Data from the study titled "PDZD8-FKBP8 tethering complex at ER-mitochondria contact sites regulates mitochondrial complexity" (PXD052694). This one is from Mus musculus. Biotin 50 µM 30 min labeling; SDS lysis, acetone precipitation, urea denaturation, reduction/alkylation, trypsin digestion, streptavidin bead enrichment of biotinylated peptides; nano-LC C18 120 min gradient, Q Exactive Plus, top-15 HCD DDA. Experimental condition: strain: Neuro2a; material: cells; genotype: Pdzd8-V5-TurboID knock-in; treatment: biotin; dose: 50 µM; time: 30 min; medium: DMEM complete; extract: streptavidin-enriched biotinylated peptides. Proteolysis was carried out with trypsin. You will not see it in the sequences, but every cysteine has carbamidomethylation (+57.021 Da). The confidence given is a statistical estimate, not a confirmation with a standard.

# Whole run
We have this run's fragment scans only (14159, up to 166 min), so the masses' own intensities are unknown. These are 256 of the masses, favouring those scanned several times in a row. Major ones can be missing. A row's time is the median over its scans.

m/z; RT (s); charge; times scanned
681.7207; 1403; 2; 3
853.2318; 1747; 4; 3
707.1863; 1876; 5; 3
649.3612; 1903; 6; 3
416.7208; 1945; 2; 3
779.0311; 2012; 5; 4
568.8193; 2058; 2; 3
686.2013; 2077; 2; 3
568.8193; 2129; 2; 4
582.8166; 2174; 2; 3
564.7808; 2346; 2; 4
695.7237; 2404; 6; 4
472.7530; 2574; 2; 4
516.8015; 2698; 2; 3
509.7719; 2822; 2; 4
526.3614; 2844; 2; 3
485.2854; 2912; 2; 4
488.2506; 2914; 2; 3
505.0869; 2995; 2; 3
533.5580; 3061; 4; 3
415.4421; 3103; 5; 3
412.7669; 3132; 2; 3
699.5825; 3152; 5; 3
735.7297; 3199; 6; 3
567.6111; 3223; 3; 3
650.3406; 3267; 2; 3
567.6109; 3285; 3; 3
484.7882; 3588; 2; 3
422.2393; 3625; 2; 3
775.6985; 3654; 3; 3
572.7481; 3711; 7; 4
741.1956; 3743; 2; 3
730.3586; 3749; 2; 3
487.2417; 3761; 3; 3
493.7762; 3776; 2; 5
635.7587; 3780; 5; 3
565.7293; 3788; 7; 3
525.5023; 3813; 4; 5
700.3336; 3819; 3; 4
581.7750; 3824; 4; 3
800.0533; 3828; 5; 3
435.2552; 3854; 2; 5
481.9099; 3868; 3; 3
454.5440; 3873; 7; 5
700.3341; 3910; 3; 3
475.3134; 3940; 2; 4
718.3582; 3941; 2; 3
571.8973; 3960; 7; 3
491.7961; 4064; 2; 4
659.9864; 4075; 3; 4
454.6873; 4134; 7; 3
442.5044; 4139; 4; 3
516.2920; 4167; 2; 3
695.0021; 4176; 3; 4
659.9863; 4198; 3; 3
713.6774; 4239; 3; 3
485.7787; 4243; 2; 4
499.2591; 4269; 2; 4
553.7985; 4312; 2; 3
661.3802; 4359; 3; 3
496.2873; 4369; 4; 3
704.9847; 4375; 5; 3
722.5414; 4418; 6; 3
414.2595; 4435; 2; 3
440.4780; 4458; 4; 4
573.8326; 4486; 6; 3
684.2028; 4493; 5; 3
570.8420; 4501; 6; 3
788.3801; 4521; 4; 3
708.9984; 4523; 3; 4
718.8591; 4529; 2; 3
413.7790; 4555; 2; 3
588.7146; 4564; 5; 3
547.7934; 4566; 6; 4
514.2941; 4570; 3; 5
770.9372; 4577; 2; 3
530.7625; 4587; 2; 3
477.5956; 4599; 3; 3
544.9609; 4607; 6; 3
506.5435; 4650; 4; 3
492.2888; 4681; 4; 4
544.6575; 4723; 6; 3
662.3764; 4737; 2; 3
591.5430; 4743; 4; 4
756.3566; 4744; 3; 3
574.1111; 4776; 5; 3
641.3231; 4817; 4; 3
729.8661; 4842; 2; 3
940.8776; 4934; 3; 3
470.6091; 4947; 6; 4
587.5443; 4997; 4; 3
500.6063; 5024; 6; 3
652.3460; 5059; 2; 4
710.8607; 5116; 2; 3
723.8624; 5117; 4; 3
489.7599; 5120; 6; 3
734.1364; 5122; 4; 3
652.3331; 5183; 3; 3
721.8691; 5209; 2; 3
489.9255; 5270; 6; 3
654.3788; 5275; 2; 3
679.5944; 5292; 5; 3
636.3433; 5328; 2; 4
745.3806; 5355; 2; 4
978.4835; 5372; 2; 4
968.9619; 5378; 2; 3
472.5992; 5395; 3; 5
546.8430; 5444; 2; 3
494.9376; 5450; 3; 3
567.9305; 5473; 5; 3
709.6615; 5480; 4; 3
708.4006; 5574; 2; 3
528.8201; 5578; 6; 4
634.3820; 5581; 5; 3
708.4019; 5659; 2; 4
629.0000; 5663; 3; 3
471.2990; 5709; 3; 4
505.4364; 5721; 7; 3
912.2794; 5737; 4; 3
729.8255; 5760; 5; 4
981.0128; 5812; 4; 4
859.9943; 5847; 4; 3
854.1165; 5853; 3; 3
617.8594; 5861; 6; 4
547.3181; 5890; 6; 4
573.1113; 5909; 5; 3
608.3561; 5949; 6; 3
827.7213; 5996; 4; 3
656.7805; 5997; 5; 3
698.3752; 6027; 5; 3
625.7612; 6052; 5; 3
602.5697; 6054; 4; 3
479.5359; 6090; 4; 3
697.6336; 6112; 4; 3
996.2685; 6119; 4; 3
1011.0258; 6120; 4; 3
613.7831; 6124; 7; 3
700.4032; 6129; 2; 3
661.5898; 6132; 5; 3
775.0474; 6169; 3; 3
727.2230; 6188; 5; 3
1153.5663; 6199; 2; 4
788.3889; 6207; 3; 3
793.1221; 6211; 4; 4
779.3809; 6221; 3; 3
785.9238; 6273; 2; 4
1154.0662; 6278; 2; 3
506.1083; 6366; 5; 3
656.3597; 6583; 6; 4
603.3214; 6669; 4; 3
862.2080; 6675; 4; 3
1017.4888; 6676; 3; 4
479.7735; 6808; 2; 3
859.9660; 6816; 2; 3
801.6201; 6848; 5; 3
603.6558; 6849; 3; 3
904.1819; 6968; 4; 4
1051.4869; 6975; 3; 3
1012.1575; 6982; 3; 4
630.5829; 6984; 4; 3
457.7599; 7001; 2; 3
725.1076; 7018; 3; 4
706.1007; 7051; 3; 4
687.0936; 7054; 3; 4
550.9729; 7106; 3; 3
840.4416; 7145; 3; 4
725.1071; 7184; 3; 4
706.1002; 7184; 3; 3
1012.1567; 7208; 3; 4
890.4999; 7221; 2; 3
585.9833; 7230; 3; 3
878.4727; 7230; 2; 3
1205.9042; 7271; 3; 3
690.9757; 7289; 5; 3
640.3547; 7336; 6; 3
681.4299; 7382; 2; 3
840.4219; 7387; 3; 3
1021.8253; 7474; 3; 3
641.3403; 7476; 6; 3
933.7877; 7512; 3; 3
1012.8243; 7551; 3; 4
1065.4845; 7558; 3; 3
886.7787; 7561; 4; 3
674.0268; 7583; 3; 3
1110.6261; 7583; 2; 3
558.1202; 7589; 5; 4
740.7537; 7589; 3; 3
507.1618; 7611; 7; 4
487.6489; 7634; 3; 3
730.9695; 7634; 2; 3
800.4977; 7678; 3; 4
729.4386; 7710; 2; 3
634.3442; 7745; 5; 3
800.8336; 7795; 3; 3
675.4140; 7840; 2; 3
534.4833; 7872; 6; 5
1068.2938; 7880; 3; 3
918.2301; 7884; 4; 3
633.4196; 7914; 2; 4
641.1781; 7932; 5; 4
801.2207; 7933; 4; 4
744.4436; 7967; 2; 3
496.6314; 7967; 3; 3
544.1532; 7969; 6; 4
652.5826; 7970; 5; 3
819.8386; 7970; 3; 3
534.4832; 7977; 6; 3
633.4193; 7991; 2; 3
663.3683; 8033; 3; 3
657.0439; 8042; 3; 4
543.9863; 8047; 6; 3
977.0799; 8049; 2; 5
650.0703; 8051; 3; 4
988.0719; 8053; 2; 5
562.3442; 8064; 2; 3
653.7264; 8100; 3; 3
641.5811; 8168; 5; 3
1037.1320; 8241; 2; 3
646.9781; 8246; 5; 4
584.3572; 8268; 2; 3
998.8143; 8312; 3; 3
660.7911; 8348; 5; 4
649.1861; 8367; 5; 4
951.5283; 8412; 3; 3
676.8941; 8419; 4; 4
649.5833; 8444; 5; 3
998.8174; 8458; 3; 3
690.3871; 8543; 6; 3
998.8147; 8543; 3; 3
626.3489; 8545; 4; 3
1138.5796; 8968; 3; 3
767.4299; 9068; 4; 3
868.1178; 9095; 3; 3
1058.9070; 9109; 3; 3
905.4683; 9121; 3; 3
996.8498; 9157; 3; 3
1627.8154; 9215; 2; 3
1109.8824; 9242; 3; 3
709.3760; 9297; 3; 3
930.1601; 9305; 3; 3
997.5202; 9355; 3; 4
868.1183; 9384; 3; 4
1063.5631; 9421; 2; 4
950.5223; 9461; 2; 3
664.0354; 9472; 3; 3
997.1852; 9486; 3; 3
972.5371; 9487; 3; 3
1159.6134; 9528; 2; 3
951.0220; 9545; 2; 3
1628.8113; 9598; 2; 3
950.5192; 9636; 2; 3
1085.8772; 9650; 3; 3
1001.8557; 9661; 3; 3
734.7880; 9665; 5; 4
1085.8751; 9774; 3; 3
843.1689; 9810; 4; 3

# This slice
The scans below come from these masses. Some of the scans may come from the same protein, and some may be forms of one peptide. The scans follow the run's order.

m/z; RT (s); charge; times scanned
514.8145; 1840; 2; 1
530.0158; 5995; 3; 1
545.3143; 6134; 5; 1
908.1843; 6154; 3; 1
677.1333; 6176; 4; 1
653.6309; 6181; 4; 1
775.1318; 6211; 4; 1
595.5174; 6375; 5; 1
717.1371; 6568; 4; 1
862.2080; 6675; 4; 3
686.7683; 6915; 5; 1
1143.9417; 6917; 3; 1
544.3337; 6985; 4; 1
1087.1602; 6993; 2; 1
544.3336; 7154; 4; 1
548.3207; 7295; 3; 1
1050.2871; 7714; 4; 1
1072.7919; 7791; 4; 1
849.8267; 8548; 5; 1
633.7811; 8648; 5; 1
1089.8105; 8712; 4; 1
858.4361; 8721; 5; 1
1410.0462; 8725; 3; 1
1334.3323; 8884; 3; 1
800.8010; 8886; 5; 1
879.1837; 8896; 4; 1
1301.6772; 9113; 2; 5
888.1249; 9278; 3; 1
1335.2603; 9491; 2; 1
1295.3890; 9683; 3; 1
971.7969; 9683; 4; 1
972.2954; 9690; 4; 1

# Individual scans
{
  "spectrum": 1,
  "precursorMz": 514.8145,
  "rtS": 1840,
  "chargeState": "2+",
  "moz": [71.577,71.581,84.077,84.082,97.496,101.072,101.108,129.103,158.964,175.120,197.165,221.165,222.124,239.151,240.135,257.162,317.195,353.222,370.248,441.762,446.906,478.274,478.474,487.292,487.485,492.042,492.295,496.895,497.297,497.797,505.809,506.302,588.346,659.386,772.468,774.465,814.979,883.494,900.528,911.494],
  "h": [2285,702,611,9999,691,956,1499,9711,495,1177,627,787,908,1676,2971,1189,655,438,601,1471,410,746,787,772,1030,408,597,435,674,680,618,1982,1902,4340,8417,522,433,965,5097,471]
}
Top hit: KQLATK[Acetyl]AAR
Assignment confidence: 0.99
Source protein: Histone H3.2 (H3c2, P84228) (or a close relative)
Peak labels: 84.082 = imm. K-17, 101.072 = imm. Q, 101.108 = a1, 175.120 = y1, 239.151 = b2-18, 240.135 = b2-17, 257.162 = b2, 317.195 = y3, 353.222 = b3-17, 370.248 = b3, 441.762 = y8-18^2, 505.809 = p-18^2, 506.302 = p-17^2, 588.346 = y5, 659.386 = y6, 772.468 = y7, 883.494 = y8-17, 900.528 = y8

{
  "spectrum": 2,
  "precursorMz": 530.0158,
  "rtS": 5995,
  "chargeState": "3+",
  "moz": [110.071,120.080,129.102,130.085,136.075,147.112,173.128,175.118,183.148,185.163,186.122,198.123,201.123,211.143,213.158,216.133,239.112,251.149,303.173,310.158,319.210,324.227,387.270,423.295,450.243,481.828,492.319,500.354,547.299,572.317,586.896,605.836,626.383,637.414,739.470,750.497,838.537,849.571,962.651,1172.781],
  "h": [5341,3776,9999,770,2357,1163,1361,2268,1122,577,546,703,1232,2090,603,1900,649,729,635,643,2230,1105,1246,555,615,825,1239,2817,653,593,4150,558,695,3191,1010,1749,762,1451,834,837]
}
Top hit: LSSKPLIVLHLVLR
Assignment confidence: 0.99
Source protein: ATP-dependent RNA helicase DDX51 (Ddx51, Q6P9R1)
Peak labels: 110.071 = imm. H, 173.128 = a2, 175.118 = y1, 183.148 = int. PL-28, 185.163 = int. IV-28, 198.123 = int. SK-18, 201.123 = b2, 211.143 = int. PL, 213.158 = int. IV, 216.133 = int. SK, 251.149 = int. LH, 319.210 = y5^2, 324.227 = int. PLI, 387.270 = y3, 423.295 = int. PLIV, 481.828 = y8^2, 492.319 = y13^3, 500.354 = y4, 586.896 = y10^2, 626.383 = b6, 637.414 = y5, 739.470 = b7, 750.497 = y6, 838.537 = b8, 849.571 = y7, 962.651 = y8, 1172.781 = y10

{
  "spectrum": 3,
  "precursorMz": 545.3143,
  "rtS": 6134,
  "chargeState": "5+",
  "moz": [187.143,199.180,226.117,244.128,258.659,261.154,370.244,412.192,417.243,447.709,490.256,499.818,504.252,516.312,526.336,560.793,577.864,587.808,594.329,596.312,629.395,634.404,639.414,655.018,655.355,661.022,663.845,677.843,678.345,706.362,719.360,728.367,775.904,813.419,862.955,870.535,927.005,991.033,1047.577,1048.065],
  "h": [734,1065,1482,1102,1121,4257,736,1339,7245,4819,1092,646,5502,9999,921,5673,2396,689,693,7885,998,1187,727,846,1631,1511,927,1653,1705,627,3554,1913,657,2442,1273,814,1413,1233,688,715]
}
Top hit: NGQTREHALLAYTLGVKQLIVGVNK
Assignment confidence: 0.99
Source protein: Elongation factor 1-alpha 1 (Eef1a1, P10126) (or a close relative)
Peak labels: 244.128 = y2-17, 258.659 = y5^2, 261.154 = y2, 370.244 = int. KQL, 412.192 = b7^2, 417.243 = y4, 447.709 = b8^2, 499.818 = y9^2, 504.252 = b9^2, 516.312 = y5, 560.793 = b10^2, 577.864 = y11^2, 596.312 = b11^2, 629.395 = y6, 634.404 = y12^2, 661.022 = b18^3, 677.843 = b12^2, 678.345 = b12^2 iso1, 719.360 = b13-18^2, 728.367 = b13^2, 775.904 = b14-18^2, 813.419 = b15^2, 862.955 = b16^2, 870.535 = y8, 927.005 = b17^2, 991.033 = b18^2, 1047.577 = b19^2

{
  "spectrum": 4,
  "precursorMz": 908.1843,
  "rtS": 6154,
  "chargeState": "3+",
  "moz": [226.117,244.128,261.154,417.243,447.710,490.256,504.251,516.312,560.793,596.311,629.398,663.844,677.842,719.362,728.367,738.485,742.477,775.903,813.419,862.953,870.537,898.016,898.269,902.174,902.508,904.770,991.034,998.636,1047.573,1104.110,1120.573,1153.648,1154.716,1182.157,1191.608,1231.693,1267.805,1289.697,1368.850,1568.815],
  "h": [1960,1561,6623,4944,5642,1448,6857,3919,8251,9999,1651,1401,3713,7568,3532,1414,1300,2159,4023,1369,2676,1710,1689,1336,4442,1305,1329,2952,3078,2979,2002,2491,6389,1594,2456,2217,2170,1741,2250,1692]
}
The same neutral mass as scan 3, at another charge and at about the same time. Shared peaks include scan 3's b16^2, b18^2, b19^2, y2, y4, y5, y6 and y8.
Top hit: NGQTREHALLAYTLGVKQLIVGVNK
Assignment confidence: 0.99
Source protein: Elongation factor 1-alpha 1 (Eef1a1, P10126) (or a close relative)
Peak labels: 244.128 = y2-17, 261.154 = y2, 417.243 = y4, 447.710 = b8^2, 504.251 = b9^2, 516.312 = y5, 560.793 = b10^2, 596.311 = b11^2, 629.398 = y6, 677.842 = b12^2, 719.362 = b13-18^2, 728.367 = b13^2, 742.477 = y7, 775.903 = b14-18^2, 813.419 = b15^2, 862.953 = b16^2, 870.537 = y8, 902.174 = p-18^3, 902.508 = p-17^3, 991.034 = b18^2, 998.636 = y9, 1047.573 = b19^2, 1104.110 = b20^2, 1120.573 = b10, 1153.648 = b21^2, 1154.716 = y11, 1182.157 = b22^2, 1191.608 = b11, 1231.693 = b23^2, 1267.805 = y12, 1368.850 = y13, 1568.815 = b14

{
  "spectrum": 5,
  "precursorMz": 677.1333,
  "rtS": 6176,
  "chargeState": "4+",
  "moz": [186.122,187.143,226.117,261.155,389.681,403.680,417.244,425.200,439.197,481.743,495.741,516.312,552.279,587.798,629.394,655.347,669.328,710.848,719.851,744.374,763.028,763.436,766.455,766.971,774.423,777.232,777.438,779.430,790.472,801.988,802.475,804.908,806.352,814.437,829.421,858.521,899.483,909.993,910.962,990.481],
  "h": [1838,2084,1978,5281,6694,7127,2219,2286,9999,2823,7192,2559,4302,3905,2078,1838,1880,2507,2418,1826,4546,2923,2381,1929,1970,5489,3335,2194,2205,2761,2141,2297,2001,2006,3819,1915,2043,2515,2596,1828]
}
Relative to scan 4, the neutral mass is about 17.03 Da lighter. Shared peaks include that scan's y2, y4, y5 and y6. Shifted by that mass, divided by the ion's charge: that scan's b8^2 to 439.197, b9^2 to 495.741, b10^2 to 552.279, b11^2 to 587.798, b12^2 to 669.328.
Top hit: N[Ammonia-loss]GQTREHALLAYTLGVKQLIVGVNK
Assignment confidence: 0.55
Next best: NGQ[Ammonia-loss]TREHALLAYTLGVKQLIVGVNK [0.10]; other [0.35]
Source protein: Elongation factor 1-alpha 1 (Eef1a1, P10126) (or a close relative), if the peptide is right
Peak labels under the best match: 261.155 = y2, 403.680 = b7^2, 417.244 = y4, 439.197 = b8^2, 495.741 = b9^2, 516.312 = y5, 552.279 = b10^2, 587.798 = b11^2, 629.394 = y6, 655.347 = b18^3, 669.328 = b12^2, 710.848 = b13-18^2, 719.851 = b13^2, 766.455 = y14^2, 801.988 = y15^2, 804.908 = b15^2, 806.352 = b7, 858.521 = y16^2, 990.481 = b9

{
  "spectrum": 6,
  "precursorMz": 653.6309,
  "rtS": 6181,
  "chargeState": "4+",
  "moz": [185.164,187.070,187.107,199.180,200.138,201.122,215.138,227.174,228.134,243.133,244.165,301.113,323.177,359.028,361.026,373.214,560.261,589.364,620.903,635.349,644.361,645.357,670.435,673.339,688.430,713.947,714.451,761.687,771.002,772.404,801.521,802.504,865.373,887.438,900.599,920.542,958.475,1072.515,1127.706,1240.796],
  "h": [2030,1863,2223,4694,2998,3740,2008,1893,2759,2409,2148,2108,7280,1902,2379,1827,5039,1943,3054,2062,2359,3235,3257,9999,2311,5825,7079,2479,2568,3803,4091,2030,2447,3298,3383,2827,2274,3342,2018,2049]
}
Top hit: SVRGCIVDANLSVLNLVIVKKGEK
Assignment confidence: 0.99
Source protein: Small ribosomal subunit protein eS6 (Rps6, P62754)
Peak labels: 187.070 = int. DA, 187.107 = b2, 200.138 = int. NL-28, 201.122 = int. LS, 228.134 = int. NL, 301.113 = int. DAN, 560.261 = b5, 589.364 = y5, 620.903 = y11^2, 670.435 = y12^2, 673.339 = b6, 688.430 = y6, 713.947 = y13^2, 714.451 = y13^2 iso1, 772.404 = b7, 801.521 = y7, 887.438 = b8, 900.599 = y8, 920.542 = y17^2, 958.475 = b9, 1072.515 = b10, 1127.706 = y10, 1240.796 = y11

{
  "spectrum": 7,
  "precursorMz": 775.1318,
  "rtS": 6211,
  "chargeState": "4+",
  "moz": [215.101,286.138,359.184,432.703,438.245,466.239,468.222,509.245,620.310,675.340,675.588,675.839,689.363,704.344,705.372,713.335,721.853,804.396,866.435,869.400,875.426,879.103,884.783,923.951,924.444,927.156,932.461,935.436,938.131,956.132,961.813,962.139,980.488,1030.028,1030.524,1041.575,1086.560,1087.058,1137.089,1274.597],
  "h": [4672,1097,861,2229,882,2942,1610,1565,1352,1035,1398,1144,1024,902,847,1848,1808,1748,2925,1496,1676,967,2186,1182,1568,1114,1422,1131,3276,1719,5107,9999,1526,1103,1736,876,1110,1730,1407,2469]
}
Top hit: DVACGANHTLVLDSQKRVFSWGFGGYGR
Assignment confidence: 0.90
Source protein: Protein RCC2 (Rcc2, Q8BK67)
Peak labels: 215.101 = b2, 286.138 = b3, 466.239 = int. NHTL, 509.245 = y5, 713.335 = y7, 866.435 = y15^2, 884.783 = y24^3, 923.951 = y16^2, 938.131 = y25^3, 956.132 = b26^3, 961.813 = y26^3, 980.488 = y17^2, 1030.028 = y18^2, 1030.524 = y18^2 iso1, 1086.560 = y19^2, 1087.058 = y19^2 iso1, 1137.089 = y20^2

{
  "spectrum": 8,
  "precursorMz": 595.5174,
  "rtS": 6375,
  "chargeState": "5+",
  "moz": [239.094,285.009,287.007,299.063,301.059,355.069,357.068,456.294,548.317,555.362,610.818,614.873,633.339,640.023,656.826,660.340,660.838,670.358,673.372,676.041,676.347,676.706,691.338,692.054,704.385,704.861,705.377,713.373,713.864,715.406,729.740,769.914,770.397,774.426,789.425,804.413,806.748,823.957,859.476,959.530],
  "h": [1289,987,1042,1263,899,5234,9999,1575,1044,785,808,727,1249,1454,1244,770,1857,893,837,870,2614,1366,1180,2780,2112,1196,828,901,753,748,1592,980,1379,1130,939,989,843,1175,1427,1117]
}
Top hit: VRTVVSGSCAAHSLLITTEGKLWSWGR via the M+2 peak
Assignment confidence: 0.90
Source protein: Protein RCC2 (Rcc2, Q8BK67)
Peak labels: 456.294 = b4, 555.362 = b5, 656.826 = b13^2, 660.838 = y11^2, 676.041 = y18^3, 691.338 = y5, 704.861 = b14-17^2, 713.373 = b14^2, 769.914 = b15^2, 804.413 = y6

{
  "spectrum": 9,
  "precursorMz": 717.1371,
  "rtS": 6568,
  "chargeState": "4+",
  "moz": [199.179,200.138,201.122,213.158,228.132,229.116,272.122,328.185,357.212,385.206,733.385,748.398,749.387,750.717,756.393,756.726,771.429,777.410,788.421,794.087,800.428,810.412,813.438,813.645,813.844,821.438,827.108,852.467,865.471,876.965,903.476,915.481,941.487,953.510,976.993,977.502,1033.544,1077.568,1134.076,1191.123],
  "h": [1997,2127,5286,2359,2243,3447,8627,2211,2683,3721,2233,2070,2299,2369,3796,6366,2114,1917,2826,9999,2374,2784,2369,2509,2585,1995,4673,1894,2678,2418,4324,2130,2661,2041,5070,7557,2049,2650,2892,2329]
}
Top hit: GVDLVLNSLAEEKLQASVRCLAQHGR via the M+2 peak
Assignment confidence: 0.85
Next best: other [0.15]
Source protein: Fatty acid synthase (Fasn, P19096)
Peak labels: 272.122 = b3, 328.185 = int. VDL, 357.212 = a4, 385.206 = b4, 748.398 = y13^2, 756.393 = y20^3, 756.726 = y20^3 iso1, 794.087 = y21^3, 827.108 = y22^3, 876.965 = y15^2, 941.487 = y16^2, 976.993 = y17^2, 977.502 = y17^2 iso1, 1033.544 = y18^2, 1134.076 = y20^2

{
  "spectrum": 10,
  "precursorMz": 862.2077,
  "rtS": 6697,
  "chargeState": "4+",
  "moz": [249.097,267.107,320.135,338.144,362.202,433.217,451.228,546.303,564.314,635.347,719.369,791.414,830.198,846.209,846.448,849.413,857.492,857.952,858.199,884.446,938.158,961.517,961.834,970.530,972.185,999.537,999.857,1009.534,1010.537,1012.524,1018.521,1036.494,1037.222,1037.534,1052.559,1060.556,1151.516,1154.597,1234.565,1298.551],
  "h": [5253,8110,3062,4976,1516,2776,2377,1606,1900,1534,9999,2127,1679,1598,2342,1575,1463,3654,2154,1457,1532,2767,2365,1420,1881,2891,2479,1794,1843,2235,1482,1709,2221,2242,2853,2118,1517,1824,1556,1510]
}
Top hit: EHALLAYTLGVKQLIVGVNKM[Oxidation]DSTEPPYSQK
Assignment confidence: 0.90
Source protein: Elongation factor 1-alpha 1 (Eef1a1, P10126)
Peak labels: 249.097 = b2-18, 267.107 = b2, 320.135 = b3-18, 338.144 = b3, 362.202 = y3, 433.217 = b4-18, 451.228 = b4, 546.303 = b5-18, 564.314 = b5, 635.347 = b6, 719.369 = y6, 857.952 = p-17^4, 858.199 = p-17^4 iso1, 1036.494 = y9, 1151.516 = y10, 1298.551 = y11

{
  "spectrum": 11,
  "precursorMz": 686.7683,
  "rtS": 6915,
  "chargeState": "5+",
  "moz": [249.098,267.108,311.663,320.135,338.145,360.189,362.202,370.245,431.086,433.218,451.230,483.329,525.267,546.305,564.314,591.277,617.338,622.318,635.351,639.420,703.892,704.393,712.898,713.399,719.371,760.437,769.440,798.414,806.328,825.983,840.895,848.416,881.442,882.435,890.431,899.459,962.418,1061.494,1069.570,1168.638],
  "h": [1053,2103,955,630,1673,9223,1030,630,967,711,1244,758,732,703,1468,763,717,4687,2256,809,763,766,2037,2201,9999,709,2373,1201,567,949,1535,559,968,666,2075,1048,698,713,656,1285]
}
Against scan 10, the neutral mass is about 16.00 Da lighter. Recurring here: scan 10's b2, b3, b4, b5, b6, y3 and y6.
Top hit: EHALLAYTLGVKQLIVGVNKMDSTEPPYSQK
Assignment confidence: 0.99
Source protein: Elongation factor 1-alpha 1 (Eef1a1, P10126)
Peak labels: 249.098 = b2-18, 267.108 = b2, 311.663 = y5^2, 320.135 = b3-18, 338.145 = b3, 360.189 = y6^2, 362.202 = y3, 370.245 = int. KQL, 433.218 = b4-18, 451.230 = b4, 483.329 = int. KQLI, 525.267 = y4, 546.305 = b5-18, 564.314 = b5, 617.338 = b6-18, 622.318 = y5, 635.351 = b6, 703.892 = b13-18^2, 704.393 = b13-18^2 iso1, 712.898 = b13^2, 713.399 = b13^2 iso1, 719.371 = y6, 760.437 = b21^3, 769.440 = b14^2, 798.414 = b7, 825.983 = b15^2, 840.895 = y15^2, 848.416 = y7, 890.431 = y16^2, 899.459 = b8, 1069.570 = b10, 1168.638 = b11

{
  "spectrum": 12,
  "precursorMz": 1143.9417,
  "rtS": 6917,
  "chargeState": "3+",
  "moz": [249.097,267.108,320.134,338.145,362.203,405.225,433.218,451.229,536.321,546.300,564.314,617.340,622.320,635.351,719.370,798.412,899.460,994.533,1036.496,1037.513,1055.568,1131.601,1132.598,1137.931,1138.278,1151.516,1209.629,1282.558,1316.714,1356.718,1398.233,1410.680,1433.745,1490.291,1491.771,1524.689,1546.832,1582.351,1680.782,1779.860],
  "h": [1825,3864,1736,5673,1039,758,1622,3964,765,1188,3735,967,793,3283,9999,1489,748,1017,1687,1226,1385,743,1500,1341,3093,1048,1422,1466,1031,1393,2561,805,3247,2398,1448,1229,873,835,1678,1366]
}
Same neutral mass as scan 11, in a different charge state and at about the same time. Shared peaks include scan 11's b4, b5, b6, b7, b8, y3, y5 and y6.
Top hit: EHALLAYTLGVKQLIVGVNKMDSTEPPYSQK
Assignment confidence: 0.99
Source protein: Elongation factor 1-alpha 1 (Eef1a1, P10126)
Peak labels: 249.097 = b2-18, 267.108 = b2, 320.134 = b3-18, 338.145 = b3, 362.203 = y3, 433.218 = b4-18, 451.229 = b4, 536.321 = a5, 546.300 = b5-18, 564.314 = b5, 617.340 = b6-18, 622.320 = y5, 635.351 = b6, 719.370 = y6, 798.412 = b7, 899.460 = b8, 994.533 = b9-18, 1036.496 = y9, 1131.601 = y20^2, 1137.931 = p-18^3, 1138.278 = p-17^3, 1151.516 = y10, 1209.629 = y22^2, 1282.558 = y11, 1316.714 = y24^2, 1398.233 = y25^2, 1433.745 = y26^2, 1490.291 = y27^2, 1524.689 = y13, 1546.832 = y28^2, 1582.351 = y29^2, 1680.782 = y15, 1779.860 = y16

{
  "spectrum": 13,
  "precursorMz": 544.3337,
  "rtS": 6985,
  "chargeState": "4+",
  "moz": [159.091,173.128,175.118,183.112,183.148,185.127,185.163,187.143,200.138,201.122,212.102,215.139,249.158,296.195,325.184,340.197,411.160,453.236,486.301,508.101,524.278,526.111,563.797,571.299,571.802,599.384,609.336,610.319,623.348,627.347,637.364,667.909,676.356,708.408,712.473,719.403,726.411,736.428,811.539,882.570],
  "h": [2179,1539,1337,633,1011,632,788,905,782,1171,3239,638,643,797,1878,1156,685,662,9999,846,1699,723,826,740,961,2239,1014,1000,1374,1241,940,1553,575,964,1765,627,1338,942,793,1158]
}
Top hit: unknown

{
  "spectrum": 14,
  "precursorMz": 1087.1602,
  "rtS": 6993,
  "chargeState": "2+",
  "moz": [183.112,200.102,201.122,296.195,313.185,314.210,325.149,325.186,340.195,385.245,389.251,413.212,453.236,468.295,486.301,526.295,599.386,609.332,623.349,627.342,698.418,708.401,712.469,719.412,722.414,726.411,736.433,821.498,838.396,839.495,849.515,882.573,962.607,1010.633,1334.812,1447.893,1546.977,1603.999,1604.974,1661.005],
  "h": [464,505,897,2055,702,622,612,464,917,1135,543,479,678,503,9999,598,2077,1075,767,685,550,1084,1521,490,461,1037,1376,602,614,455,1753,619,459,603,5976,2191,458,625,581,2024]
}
Top hit: SLIATILYLITSIVVLVEGR
Assignment confidence: 0.80
Next best: other [0.20]
Source protein: Proteolipid protein 2 (Plp2, Q9R1Q7), if the peptide is right
Peak labels: 183.112 = b2-18, 201.122 = b2, 296.195 = b3-18, 314.210 = b3, 385.245 = b4, 468.295 = b5-18, 486.301 = b5, 599.386 = b6, 712.469 = b7

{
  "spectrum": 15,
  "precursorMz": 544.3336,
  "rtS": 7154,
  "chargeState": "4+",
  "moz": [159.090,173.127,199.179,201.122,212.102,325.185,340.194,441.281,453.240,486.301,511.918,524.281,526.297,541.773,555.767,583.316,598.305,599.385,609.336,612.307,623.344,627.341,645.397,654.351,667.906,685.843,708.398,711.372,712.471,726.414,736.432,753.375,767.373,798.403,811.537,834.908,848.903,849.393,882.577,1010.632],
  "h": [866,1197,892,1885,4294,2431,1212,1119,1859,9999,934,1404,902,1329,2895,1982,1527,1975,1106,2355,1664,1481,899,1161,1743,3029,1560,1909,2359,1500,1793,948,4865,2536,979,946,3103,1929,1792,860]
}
Top hit: unassigned

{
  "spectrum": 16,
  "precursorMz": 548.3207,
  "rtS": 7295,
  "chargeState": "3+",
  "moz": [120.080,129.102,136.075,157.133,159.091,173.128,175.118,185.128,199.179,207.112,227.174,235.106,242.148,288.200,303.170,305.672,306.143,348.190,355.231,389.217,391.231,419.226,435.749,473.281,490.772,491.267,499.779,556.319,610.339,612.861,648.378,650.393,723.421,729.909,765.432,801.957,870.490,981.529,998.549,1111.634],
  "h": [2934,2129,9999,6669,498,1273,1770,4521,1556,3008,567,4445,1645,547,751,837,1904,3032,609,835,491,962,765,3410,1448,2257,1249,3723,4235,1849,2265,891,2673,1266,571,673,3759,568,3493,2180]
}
Top hit: LAYAIIQFLHGQLR
Assignment confidence: 0.99
Source protein: Small glutamine-rich tetratricopeptide repeat-containing protein alpha (Sgta, Q8BJU0)
Peak labels: 120.080 = imm. F, 136.075 = imm. Y, 157.133 = a2, 175.118 = y1, 185.128 = b2, 199.179 = int. II-28, 207.112 = int. AY-28, 227.174 = int. II, 235.106 = int. AY, 242.148 = int. IQ, 288.200 = y2, 305.672 = y5^2, 306.143 = int. AYA, 348.190 = b3, 355.231 = int. IIQ, 389.217 = int. IQF, 391.231 = a4, 419.226 = b4, 435.749 = y7^2, 473.281 = y4, 491.267 = y8-17^2, 499.779 = y8^2, 556.319 = y9^2, 610.339 = y5, 612.861 = y10^2, 648.378 = y11^2, 723.421 = y6, 729.909 = y12^2, 765.432 = y13^2, 870.490 = y7, 981.529 = y8-17, 998.549 = y8, 1111.634 = y9

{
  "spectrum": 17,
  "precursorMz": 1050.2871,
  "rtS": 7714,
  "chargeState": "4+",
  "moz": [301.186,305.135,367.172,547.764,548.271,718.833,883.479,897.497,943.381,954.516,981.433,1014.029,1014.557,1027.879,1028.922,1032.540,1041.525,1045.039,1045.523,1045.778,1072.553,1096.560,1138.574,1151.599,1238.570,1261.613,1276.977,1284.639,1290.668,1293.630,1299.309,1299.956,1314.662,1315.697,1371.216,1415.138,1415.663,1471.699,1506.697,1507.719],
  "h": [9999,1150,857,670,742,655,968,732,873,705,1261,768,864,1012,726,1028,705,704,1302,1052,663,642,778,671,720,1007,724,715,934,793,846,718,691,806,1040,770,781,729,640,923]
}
Top hit: HTQPSSSGAQLCTVYYASLNFRDIMLATGKLSPDAIPGK via the M+3 peak
Assignment confidence: 0.55
Next best: other [0.45]
Source protein: Fatty acid synthase (Fasn, P19096), if the peptide is right
Peak labels: 301.186 = y3, 367.172 = b3, 547.764 = b11^2, 548.271 = b11^2 iso1, 718.833 = b14-18^2, 897.497 = y9, 981.433 = b10, 1045.039 = p-18^4, 1138.574 = y31^3, 1276.977 = y36^3, 1371.216 = y25^2, 1506.697 = b27^2

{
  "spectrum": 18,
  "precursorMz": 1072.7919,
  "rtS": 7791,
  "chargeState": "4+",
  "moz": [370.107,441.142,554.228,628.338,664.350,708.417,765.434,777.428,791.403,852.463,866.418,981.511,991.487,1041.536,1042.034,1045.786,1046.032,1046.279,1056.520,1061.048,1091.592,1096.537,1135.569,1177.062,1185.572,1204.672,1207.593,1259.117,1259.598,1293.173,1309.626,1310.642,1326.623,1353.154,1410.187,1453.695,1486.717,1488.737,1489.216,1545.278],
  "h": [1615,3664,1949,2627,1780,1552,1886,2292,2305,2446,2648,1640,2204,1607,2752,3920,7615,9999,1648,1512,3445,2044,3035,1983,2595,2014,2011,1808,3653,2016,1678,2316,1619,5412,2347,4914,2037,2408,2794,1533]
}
Top hit: KYSVWIGGSILASLFTFQQMWISKQEYDESGPSIVHR
Assignment confidence: 0.90
Source protein: a variant or close relative of Actin, cytoplasmic 2 (Actg1, P63260)
Peak labels: 664.350 = b5, 708.417 = y6, 765.434 = y7, 777.428 = b6, 852.463 = y8, 866.418 = y15^2, 981.511 = y9, 1091.592 = b10, 1096.537 = y10, 1204.672 = b11, 1259.598 = y11

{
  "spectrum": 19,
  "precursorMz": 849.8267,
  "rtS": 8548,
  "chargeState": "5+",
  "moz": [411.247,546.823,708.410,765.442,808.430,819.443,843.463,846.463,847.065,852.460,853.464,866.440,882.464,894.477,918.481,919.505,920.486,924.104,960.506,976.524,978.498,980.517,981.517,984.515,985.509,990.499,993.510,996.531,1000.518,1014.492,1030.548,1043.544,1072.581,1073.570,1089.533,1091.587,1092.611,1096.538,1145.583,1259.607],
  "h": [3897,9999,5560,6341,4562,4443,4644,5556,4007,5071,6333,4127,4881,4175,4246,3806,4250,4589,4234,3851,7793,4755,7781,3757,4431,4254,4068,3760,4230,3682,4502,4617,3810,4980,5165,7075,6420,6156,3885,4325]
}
Top hit: KYSVWIGGSILASLSTFQQM[Oxidation]WISKQEYDESGPSIVHR via the M+1 peak
Assignment confidence: 0.55
Next best: KYSVWIGGSILASLSTFQQ[Deamidated]M[Oxidation]WISKQEYDESGPSIVHR [0.10]; KYSVWIGGSILASLSTFQ[Deamidated]QM[Oxidation]WISKQEYDESGPSIVHR [0.10]; KYSVWIGGSILASLSTFQQM[Oxidation]WISKQ[Deamidated]EYDESGPSIVHR [0.05]; other [0.20]
Source protein: Actin, cytoplasmic 2 (Actg1, P63260) (or a close relative)
Peak labels under the best match: 411.247 = y3, 708.410 = y6, 765.442 = y7, 852.460 = y8, 853.464 = y8 iso1, 960.506 = b9-18, 978.498 = b9, 981.517 = y9, 1073.570 = b10-18, 1089.533 = y18^2, 1091.587 = b10, 1096.538 = y10, 1259.607 = y11

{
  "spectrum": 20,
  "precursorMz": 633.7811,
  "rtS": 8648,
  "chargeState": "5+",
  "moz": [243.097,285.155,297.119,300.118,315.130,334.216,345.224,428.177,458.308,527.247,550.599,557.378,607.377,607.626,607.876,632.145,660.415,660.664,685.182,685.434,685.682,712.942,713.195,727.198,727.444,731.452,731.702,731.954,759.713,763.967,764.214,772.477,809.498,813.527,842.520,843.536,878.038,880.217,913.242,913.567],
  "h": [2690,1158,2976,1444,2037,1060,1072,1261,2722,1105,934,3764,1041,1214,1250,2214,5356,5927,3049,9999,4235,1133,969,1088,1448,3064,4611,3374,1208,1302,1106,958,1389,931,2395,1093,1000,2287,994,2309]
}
Top hit: [Acetyl]-AEGQVLVLDGRGHLLGRLAAIVAKQVLLGR
Assignment confidence: 0.90
Source protein: Large ribosomal subunit protein uL13 (Rpl13a, P19253)
Peak labels: 243.097 = b2, 285.155 = int. GQV, 297.119 = int. EGQ-18, 300.118 = b3, 315.130 = int. EGQ, 345.224 = y3, 428.177 = b4, 458.308 = y4, 527.247 = b5, 557.378 = y5, 685.434 = y6, 809.498 = y23^3, 813.527 = y7, 842.520 = y24^3, 880.217 = y25^3, 913.242 = y26^3

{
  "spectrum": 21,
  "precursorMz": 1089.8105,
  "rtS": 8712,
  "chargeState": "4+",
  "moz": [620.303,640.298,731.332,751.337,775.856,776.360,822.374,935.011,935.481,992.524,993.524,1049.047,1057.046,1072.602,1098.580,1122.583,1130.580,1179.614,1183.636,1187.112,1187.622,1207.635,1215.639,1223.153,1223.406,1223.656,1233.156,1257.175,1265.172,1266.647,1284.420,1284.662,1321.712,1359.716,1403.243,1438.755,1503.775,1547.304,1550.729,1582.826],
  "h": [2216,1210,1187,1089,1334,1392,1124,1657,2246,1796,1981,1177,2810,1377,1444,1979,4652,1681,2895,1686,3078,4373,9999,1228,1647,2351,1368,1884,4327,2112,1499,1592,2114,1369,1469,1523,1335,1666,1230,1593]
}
Top hit: FQSSAVMALQEASEAYLVGLFEDTNLCAIHAKRVTIM[Oxidation]PK via the M+1 peak
Assignment confidence: 0.85
Next best: other [0.15]
Source protein: Histone H3.2 (H3c2, P84228)
Peak labels: 620.303 = b6, 751.337 = b7, 822.374 = b8, 935.011 = y16^2, 935.481 = b9, 992.524 = y17^2, 1057.046 = y18^2, 1098.580 = y19-64^2, 1130.580 = y19^2, 1183.636 = y21-64^2, 1187.112 = y20^2, 1187.622 = y20^2 iso1, 1215.639 = y21^2, 1265.172 = y22^2, 1284.662 = b35^3, 1321.712 = y23^2, 1403.243 = y24^2, 1438.755 = y25^2, 1550.729 = b15

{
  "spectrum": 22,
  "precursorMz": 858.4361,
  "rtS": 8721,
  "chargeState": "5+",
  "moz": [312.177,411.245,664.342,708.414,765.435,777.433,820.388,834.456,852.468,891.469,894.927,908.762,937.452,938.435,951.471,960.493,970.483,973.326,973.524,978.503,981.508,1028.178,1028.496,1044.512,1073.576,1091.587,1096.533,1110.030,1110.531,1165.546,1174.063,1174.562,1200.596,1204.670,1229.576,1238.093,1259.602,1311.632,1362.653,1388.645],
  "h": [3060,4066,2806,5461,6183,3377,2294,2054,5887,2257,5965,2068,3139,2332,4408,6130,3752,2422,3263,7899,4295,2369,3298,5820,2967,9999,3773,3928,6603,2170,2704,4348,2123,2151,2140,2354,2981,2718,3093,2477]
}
Same neutral mass as scan 18, at another charge, but 15 min later. Shared peaks include scan 18's b10, b11, y6, y7, y8, y9, y10 and y11.
Top hit: KYSVWIGGSILASLFTFQQMWISKQEYDESGPSIVHR
Assignment confidence: 0.90
Source protein: a variant or close relative of Actin, cytoplasmic 2 (Actg1, P63260)
Peak labels: 312.177 = y2, 411.245 = y3, 664.342 = b5, 708.414 = y6, 765.435 = y7, 777.433 = b6, 834.456 = b7, 852.468 = y8, 891.469 = b8, 960.493 = b9-18, 978.503 = b9, 981.508 = y9, 1073.576 = b10-18, 1091.587 = b10, 1096.533 = y10, 1204.670 = b11, 1259.602 = y11, 1388.645 = y12

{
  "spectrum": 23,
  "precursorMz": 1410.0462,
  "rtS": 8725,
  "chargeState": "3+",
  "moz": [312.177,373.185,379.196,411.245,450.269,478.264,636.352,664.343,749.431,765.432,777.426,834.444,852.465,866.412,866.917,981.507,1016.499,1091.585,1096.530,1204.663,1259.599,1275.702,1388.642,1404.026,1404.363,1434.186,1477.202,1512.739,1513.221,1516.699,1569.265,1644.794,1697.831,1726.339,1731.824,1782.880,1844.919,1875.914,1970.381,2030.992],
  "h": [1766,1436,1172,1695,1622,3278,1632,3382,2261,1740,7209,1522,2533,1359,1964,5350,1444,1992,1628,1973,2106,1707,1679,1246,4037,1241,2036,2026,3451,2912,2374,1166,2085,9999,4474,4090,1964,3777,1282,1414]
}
Top hit: KYSVWIGGSILASLSTFQQMWISKQEYDESGPSIVHR
Assignment confidence: 0.99
Source protein: Actin, cytoplasmic 2 (Actg1, P63260) (or a close relative)
Peak labels: 312.177 = y2, 373.185 = int. SVW, 379.196 = b3, 411.245 = y3, 450.269 = a4, 478.264 = b4, 636.352 = a5, 664.343 = b5, 749.431 = a6, 765.432 = y7, 777.426 = b6, 834.444 = b7, 852.465 = y8, 866.412 = y15^2, 866.917 = y15^2 iso1, 981.507 = y9, 1091.585 = b10, 1096.530 = y10, 1204.663 = b11, 1259.599 = y11, 1275.702 = b12, 1388.642 = y12, 1404.026 = p-18^3, 1404.363 = p-17^3, 1477.202 = y25^2, 1512.739 = y26^2, 1516.699 = y13, 1569.265 = y27^2, 1644.794 = y14, 1697.831 = y30^2, 1726.339 = y31^2, 1731.824 = y15, 1782.880 = y32^2, 1844.919 = y16, 1875.914 = y33^2, 2030.992 = y17

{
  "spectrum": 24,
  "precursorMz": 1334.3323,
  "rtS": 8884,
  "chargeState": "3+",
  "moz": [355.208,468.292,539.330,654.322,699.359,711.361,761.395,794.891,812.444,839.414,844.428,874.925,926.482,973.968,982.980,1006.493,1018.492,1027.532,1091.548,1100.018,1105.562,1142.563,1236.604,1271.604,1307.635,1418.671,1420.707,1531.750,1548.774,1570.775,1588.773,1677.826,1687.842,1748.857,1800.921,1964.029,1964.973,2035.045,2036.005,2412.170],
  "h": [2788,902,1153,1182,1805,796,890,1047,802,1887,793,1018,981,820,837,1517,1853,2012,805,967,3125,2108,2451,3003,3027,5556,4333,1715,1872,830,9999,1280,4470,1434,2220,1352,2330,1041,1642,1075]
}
Top hit: TDLRFQSSAVMALQEASEAYLVGLFEDTNLCAIHAK via the M+2 peak
Assignment confidence: 0.99
Source protein: Histone H3.2 (H3c2, P84228)
Peak labels: 355.208 = y3, 468.292 = y4, 539.330 = y5, 654.322 = b12^2, 699.359 = y6, 761.395 = b6, 794.891 = y14^2, 812.444 = y7, 839.414 = b15^2, 844.428 = y15^2, 874.925 = b16^2, 926.482 = y8, 973.968 = b18-18^2, 982.980 = b18^2, 1006.493 = b9, 1018.492 = b19^2, 1027.532 = y9, 1100.018 = b20^2, 1105.562 = b10, 1142.563 = y10, 1236.604 = b11, 1271.604 = y11, 1307.635 = b12, 1418.671 = y12, 1420.707 = b13, 1531.750 = y13, 1548.774 = b14, 1570.775 = y14-18, 1588.773 = y14, 1677.826 = b15, 1687.842 = y15, 1748.857 = b16, 1800.921 = y16, 2035.045 = y18

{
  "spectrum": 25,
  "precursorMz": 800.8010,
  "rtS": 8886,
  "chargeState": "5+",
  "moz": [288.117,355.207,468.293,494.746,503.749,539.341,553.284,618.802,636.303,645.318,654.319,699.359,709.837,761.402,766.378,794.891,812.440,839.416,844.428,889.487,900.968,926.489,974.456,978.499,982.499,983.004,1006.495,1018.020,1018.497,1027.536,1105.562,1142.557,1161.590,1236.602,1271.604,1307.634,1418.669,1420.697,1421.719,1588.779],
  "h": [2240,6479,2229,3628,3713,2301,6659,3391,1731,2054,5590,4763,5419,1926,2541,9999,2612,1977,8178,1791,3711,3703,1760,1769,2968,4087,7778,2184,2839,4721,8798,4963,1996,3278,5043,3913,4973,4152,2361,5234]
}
Top hit: TDLRFQSSAVMALQEASEAYLVGLFEDTNLCAIHAK via the M+1 peak
Assignment confidence: 0.99
Source protein: Histone H3.2 (H3c2, P84228)
Peak labels: 288.117 = int. EAS, 355.207 = y3, 468.293 = y4, 494.746 = b9-18^2, 503.749 = b9^2, 553.284 = b10^2, 618.802 = b11^2, 636.303 = y11^2, 645.318 = b12-18^2, 654.319 = b12^2, 699.359 = y6, 709.837 = y12^2, 761.402 = b6, 766.378 = y13^2, 794.891 = y14^2, 812.440 = y7, 839.416 = b15^2, 844.428 = y15^2, 900.968 = y16^2, 926.489 = y8, 974.456 = b18-17^2, 978.499 = a9, 982.499 = y17^2, 983.004 = y17^2 iso1, 1006.495 = b9, 1018.020 = y18^2, 1018.497 = b19^2, 1027.536 = y9, 1105.562 = b10, 1142.557 = y10, 1161.590 = y21^2, 1236.602 = b11, 1271.604 = y11, 1307.634 = b12, 1418.669 = y12, 1588.779 = y14

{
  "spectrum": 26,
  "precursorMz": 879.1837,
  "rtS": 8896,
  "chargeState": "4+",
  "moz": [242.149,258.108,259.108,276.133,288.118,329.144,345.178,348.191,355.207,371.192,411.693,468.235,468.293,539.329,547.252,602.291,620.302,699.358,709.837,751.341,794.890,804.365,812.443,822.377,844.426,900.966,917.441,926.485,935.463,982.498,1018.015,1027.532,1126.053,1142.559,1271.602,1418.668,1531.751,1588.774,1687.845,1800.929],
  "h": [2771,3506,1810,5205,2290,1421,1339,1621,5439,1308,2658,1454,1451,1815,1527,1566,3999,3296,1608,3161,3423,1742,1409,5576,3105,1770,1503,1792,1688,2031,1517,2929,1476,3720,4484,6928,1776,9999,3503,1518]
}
Top hit: FQSSAVMALQEASEAYLVGLFEDTNLCAIHAK
Assignment confidence: 0.99
Source protein: Histone H3.2 (H3c2, P84228)
Peak labels: 242.149 = int. LQ, 258.108 = int. QE, 259.108 = b2-17, 276.133 = b2, 288.118 = int. EAS, 329.144 = int. QEA, 345.178 = int. SSAV, 348.191 = int. AYL, 355.207 = y3, 371.192 = int. LQE, 468.293 = y4, 539.329 = y5, 602.291 = b6-18, 620.302 = b6, 699.358 = y6, 709.837 = y12^2, 751.341 = b7, 794.890 = y14^2, 804.365 = b8-18, 812.443 = y7, 822.377 = b8, 844.426 = y15^2, 900.966 = y16^2, 926.485 = y8, 935.463 = b9, 982.498 = y17^2, 1018.015 = y18^2, 1027.532 = y9, 1126.053 = y20^2, 1142.559 = y10, 1271.602 = y11, 1418.668 = y12, 1531.751 = y13, 1588.774 = y14, 1687.845 = y15, 1800.929 = y16

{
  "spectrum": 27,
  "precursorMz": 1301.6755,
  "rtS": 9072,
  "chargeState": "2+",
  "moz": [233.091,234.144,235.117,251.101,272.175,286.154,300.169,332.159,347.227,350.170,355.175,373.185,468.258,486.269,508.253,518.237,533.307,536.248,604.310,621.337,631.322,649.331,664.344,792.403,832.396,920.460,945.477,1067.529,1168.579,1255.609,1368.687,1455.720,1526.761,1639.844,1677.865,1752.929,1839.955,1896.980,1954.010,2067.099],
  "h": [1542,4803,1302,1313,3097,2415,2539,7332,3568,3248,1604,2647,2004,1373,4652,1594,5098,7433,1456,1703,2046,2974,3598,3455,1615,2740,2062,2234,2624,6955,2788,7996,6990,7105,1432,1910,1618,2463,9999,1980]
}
Top hit: YSVWIGGSILASLSTFQQMWISK
Assignment confidence: 0.99
Source protein: Actin, cytoplasmic 2 (Actg1, P63260) (or a close relative)
Peak labels: 233.091 = b2-18, 234.144 = y2, 251.101 = b2, 272.175 = int. WI-28, 286.154 = int. VW, 300.169 = int. WI, 332.159 = b3-18, 347.227 = y3, 350.170 = b3, 355.175 = int. SVW-18, 373.185 = int. SVW, 486.269 = int. SVWI, 508.253 = a4, 518.237 = b4-18, 533.307 = y4, 536.248 = b4, 621.337 = a5, 631.322 = b5-18, 649.331 = b5, 664.344 = y5, 792.403 = y6, 832.396 = b8-18, 920.460 = y7, 945.477 = b9-18, 1067.529 = y8, 1168.579 = y9, 1255.609 = y10, 1368.687 = y11, 1455.720 = y12, 1526.761 = y13, 1639.844 = y14, 1752.929 = y15, 1839.955 = y16, 1896.980 = y17, 1954.010 = y18, 2067.099 = y19

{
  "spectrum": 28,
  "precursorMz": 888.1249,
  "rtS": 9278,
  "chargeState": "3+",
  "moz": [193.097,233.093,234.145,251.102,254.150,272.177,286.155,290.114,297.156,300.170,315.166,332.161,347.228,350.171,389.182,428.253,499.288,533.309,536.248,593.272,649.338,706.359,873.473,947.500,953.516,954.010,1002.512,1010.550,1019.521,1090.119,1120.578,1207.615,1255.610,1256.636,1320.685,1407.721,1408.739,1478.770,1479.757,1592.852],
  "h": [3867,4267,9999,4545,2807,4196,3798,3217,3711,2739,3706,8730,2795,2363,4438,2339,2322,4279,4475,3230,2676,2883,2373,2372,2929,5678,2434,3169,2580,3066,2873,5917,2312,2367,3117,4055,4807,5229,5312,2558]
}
Top hit: YSVWIGGSILASLFTFQQMWISK
Assignment confidence: 0.90
Source protein: a variant or close relative of Actin, cytoplasmic 2 (Actg1, P63260)
Peak labels: 233.093 = b2-18, 234.145 = y2, 251.102 = b2, 315.166 = int. IGGS, 332.161 = b3-18, 347.228 = y3, 350.171 = b3, 533.309 = y4, 536.248 = b4, 649.338 = b5, 706.359 = b6

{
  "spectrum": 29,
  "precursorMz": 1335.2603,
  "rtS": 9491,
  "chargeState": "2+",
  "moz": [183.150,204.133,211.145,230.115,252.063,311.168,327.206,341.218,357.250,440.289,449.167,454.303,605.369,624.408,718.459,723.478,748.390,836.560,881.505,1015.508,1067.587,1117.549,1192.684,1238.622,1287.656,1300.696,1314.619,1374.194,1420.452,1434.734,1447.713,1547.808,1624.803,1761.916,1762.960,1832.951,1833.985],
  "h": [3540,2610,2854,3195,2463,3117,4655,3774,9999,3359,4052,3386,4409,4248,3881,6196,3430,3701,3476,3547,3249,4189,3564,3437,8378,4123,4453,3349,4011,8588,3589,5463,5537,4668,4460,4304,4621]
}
Top hit: VVAGILGLLATLLFGYDAYITFPLK via the M+1 peak
Assignment confidence: 0.90
Source protein: Proteolipid protein 2 (Plp2, Q9R1Q7)
Peak labels: 183.150 = int. PL-28, 211.145 = int. PL, 327.206 = b4, 341.218 = int. VAGI, 357.250 = y3, 440.289 = b5, 605.369 = y5, 718.459 = y6, 723.478 = b8, 836.560 = b9, 881.505 = y7, 1067.587 = y9, 1287.656 = y11, 1434.734 = y12, 1547.808 = y13, 1761.916 = y15, 1832.951 = y16

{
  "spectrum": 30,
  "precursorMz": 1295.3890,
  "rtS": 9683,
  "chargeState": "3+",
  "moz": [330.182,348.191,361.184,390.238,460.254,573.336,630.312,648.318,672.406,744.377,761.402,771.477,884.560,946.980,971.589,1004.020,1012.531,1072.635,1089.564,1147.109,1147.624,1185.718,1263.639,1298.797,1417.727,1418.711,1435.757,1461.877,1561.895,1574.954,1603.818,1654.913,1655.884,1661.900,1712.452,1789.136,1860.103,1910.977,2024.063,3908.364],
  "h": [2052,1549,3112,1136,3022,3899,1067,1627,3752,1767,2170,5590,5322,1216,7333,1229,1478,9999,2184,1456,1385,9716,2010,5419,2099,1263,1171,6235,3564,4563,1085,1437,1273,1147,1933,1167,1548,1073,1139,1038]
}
Top hit: ISFINWPWTDFFRSLIATILYLITSIVVLVEGR via the M+1 peak
Assignment confidence: 0.99
Source protein: Proteolipid protein 2 (Plp2, Q9R1Q7)
Peak labels: 330.182 = b3-18, 348.191 = b3, 361.184 = y3, 390.238 = int. ILY, 460.254 = y4, 573.336 = y5, 672.406 = y6, 744.377 = b6-17, 761.402 = b6, 771.477 = y7, 884.560 = y8, 946.980 = b15-18^2, 971.589 = y9, 1004.020 = b16-17^2, 1012.531 = b16^2, 1072.635 = y10, 1089.564 = b18-18^2, 1185.718 = y11, 1298.797 = y12, 1461.877 = y13, 1561.895 = y27^2, 1574.954 = y14, 1654.913 = y28^2, 1712.452 = b29^2, 1860.103 = y17, 1910.977 = b15, 2024.063 = b16

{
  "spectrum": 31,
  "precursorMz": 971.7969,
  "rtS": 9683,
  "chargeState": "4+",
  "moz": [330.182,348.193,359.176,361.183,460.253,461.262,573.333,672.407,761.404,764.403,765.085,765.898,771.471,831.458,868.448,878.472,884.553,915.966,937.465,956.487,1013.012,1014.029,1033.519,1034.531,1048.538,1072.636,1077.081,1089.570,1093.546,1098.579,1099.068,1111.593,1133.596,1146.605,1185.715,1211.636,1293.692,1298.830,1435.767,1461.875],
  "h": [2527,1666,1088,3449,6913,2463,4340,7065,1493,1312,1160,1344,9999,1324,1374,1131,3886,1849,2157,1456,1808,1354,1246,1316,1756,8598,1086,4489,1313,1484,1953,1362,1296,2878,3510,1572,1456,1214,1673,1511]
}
Top hit: ISFINWPWTDFFRSLIATILYLITSIVVLVEGR via the M+1 peak
Assignment confidence: 0.60
Next best: ISFIN[Deamidated]WPWTDFFRSLIATILYLITSIVVLVEGR [0.25]
Source protein: Proteolipid protein 2 (Plp2, Q9R1Q7)
Peak labels under the best match: 330.182 = b3-18, 348.193 = b3, 361.183 = y3, 460.253 = y4, 573.333 = y5, 672.407 = y6, 761.404 = b6, 771.471 = y7, 884.553 = y8, 1072.636 = y10, 1089.570 = b18-18^2, 1098.579 = b18^2, 1146.605 = b19-17^2, 1185.715 = y11, 1211.636 = b20^2, 1298.830 = y12, 1461.875 = y13

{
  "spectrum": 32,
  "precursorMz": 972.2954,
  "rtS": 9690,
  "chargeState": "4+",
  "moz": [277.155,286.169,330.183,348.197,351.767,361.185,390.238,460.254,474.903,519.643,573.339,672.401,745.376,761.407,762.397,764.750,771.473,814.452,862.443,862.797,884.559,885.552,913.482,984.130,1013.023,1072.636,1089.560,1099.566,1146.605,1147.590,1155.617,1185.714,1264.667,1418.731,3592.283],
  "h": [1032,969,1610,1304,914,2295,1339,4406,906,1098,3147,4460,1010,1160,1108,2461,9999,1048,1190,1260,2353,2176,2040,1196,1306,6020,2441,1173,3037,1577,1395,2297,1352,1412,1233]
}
Top hit: ISFIN[Deamidated]WPWTDFFRSLIATILYLITSIVVLVEGR via the M+2 peak
Assignment confidence: 0.80
Next best: ISFINWPWTDFFRSLIATILYLITSIVVLVEGR via the M+3 peak [0.10]
Source protein: Proteolipid protein 2 (Plp2, Q9R1Q7)
Peak labels under the best match: 277.155 = int. LY, 330.183 = b3-18, 348.197 = b3, 361.185 = y3, 390.238 = int. ILY, 460.254 = y4, 573.339 = y5, 672.401 = y6, 762.397 = b6, 771.473 = y7, 884.559 = y8, 1013.023 = b16^2, 1072.636 = y10, 1146.605 = b19-18^2, 1155.617 = b19^2, 1185.714 = y11

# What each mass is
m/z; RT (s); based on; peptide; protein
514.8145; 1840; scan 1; KQLATK[Acetyl]AAR; H3c2 (or a close relative)
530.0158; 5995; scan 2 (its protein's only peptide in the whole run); LSSKPLIVLHLVLR; Ddx51 (rests on one peptide)
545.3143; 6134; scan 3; NGQTREHALLAYTLGVKQLIVGVNK; Eef1a1 (or a close relative)
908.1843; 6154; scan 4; NGQTREHALLAYTLGVKQLIVGVNK; Eef1a1 (or a close relative)
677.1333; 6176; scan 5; N[Ammonia-loss]GQTREHALLAYTLGVKQLIVGVNK (uncertain); Eef1a1 (or a close relative), if the peptide is right
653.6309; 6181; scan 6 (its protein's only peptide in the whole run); SVRGCIVDANLSVLNLVIVKKGEK; Rps6 (rests on one peptide)
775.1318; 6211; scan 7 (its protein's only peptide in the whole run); DVACGANHTLVLDSQKRVFSWGFGGYGR; Rcc2 (rests on one peptide)
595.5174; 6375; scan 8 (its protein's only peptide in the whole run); VRTVVSGSCAAHSLLITTEGKLWSWGR via the M+2 peak; Rcc2 (rests on one peptide)
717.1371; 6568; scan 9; GVDLVLNSLAEEKLQASVRCLAQHGR via the M+2 peak; Fasn
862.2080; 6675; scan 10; EHALLAYTLGVKQLIVGVNKM[Oxidation]DSTEPPYSQK; Eef1a1
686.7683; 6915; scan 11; EHALLAYTLGVKQLIVGVNKMDSTEPPYSQK; Eef1a1
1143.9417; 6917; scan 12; EHALLAYTLGVKQLIVGVNKMDSTEPPYSQK; Eef1a1
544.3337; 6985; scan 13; unknown; -
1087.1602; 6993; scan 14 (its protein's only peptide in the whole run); SLIATILYLITSIVVLVEGR (uncertain); Plp2, if the peptide is right (rests on one peptide)
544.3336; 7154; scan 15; unknown; -
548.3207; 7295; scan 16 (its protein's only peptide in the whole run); LAYAIIQFLHGQLR; Sgta (rests on one peptide)
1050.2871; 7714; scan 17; HTQPSSSGAQLCTVYYASLNFRDIMLATGKLSPDAIPGK via the M+3 peak (uncertain); Fasn, if the peptide is right
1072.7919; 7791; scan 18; KYSVWIGGSILASLFTFQQMWISKQEYDESGPSIVHR; a variant or close relative of Actg1
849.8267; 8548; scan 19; KYSVWIGGSILASLSTFQQM[Oxidation]WISKQEYDESGPSIVHR via the M+1 peak (modification uncertain); Actg1 (or a close relative)
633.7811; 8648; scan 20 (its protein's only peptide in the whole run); [Acetyl]-AEGQVLVLDGRGHLLGRLAAIVAKQVLLGR; Rpl13a (rests on one peptide)
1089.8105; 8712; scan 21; FQSSAVMALQEASEAYLVGLFEDTNLCAIHAKRVTIM[Oxidation]PK via the M+1 peak; H3c2
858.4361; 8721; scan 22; KYSVWIGGSILASLFTFQQMWISKQEYDESGPSIVHR; a variant or close relative of Actg1
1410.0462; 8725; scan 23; KYSVWIGGSILASLSTFQQMWISKQEYDESGPSIVHR; Actg1 (or a close relative)
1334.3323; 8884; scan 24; TDLRFQSSAVMALQEASEAYLVGLFEDTNLCAIHAK via the M+2 peak; H3c2
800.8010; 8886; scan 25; TDLRFQSSAVMALQEASEAYLVGLFEDTNLCAIHAK via the M+1 peak; H3c2
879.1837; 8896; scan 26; FQSSAVMALQEASEAYLVGLFEDTNLCAIHAK; H3c2
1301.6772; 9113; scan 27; YSVWIGGSILASLSTFQQMWISK; Actg1 (or a close relative)
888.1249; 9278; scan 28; YSVWIGGSILASLFTFQQMWISK; a variant or close relative of Actg1
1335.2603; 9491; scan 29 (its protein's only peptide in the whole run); VVAGILGLLATLLFGYDAYITFPLK via the M+1 peak; Plp2 (rests on one peptide)
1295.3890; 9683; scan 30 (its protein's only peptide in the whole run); ISFINWPWTDFFRSLIATILYLITSIVVLVEGR via the M+1 peak; Plp2 (rests on one peptide)
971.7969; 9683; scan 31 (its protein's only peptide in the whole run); ISFINWPWTDFFRSLIATILYLITSIVVLVEGR via the M+1 peak (uncertain); Plp2 (rests on one peptide)
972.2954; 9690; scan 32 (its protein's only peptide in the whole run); ISFIN[Deamidated]WPWTDFFRSLIATILYLITSIVVLVEGR via the M+2 peak (uncertain); Plp2 (rests on one peptide)

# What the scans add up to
- Scans 1, 21, 24, 25 and 26: 4 peptides of Histone H3.2 (H3c2, P84228). These scans cover residues 19-27 and 81-123 of its 136 residues. 1 of the peptides could also come from a close relative.
- Scans 3, 4, 10, 11 and 12: 2 peptides of Elongation factor 1-alpha 1 (Eef1a1, P10126). These scans cover residues 130-165 of its 462 residues. 1 of the peptides could also come from a close relative. Scan 5 may belong here too.
- Scans 7 and 8: 2 peptides of Protein RCC2 (Rcc2, Q8BK67). These scans cover residues 148-174 and 332-359 of its 520 residues.
- Scans 18, 19, 22, 23, 27 and 28: 4 peptides of Actin, cytoplasmic 2 (Actg1, P63260) or of its close relatives.
- Scans 29, 30, 31 and 32: 2 peptides of Proteolipid protein 2 (Plp2, Q9R1Q7). These scans cover residues 76-108 and 113-137 of its 152 residues. Scan 14 may belong here too.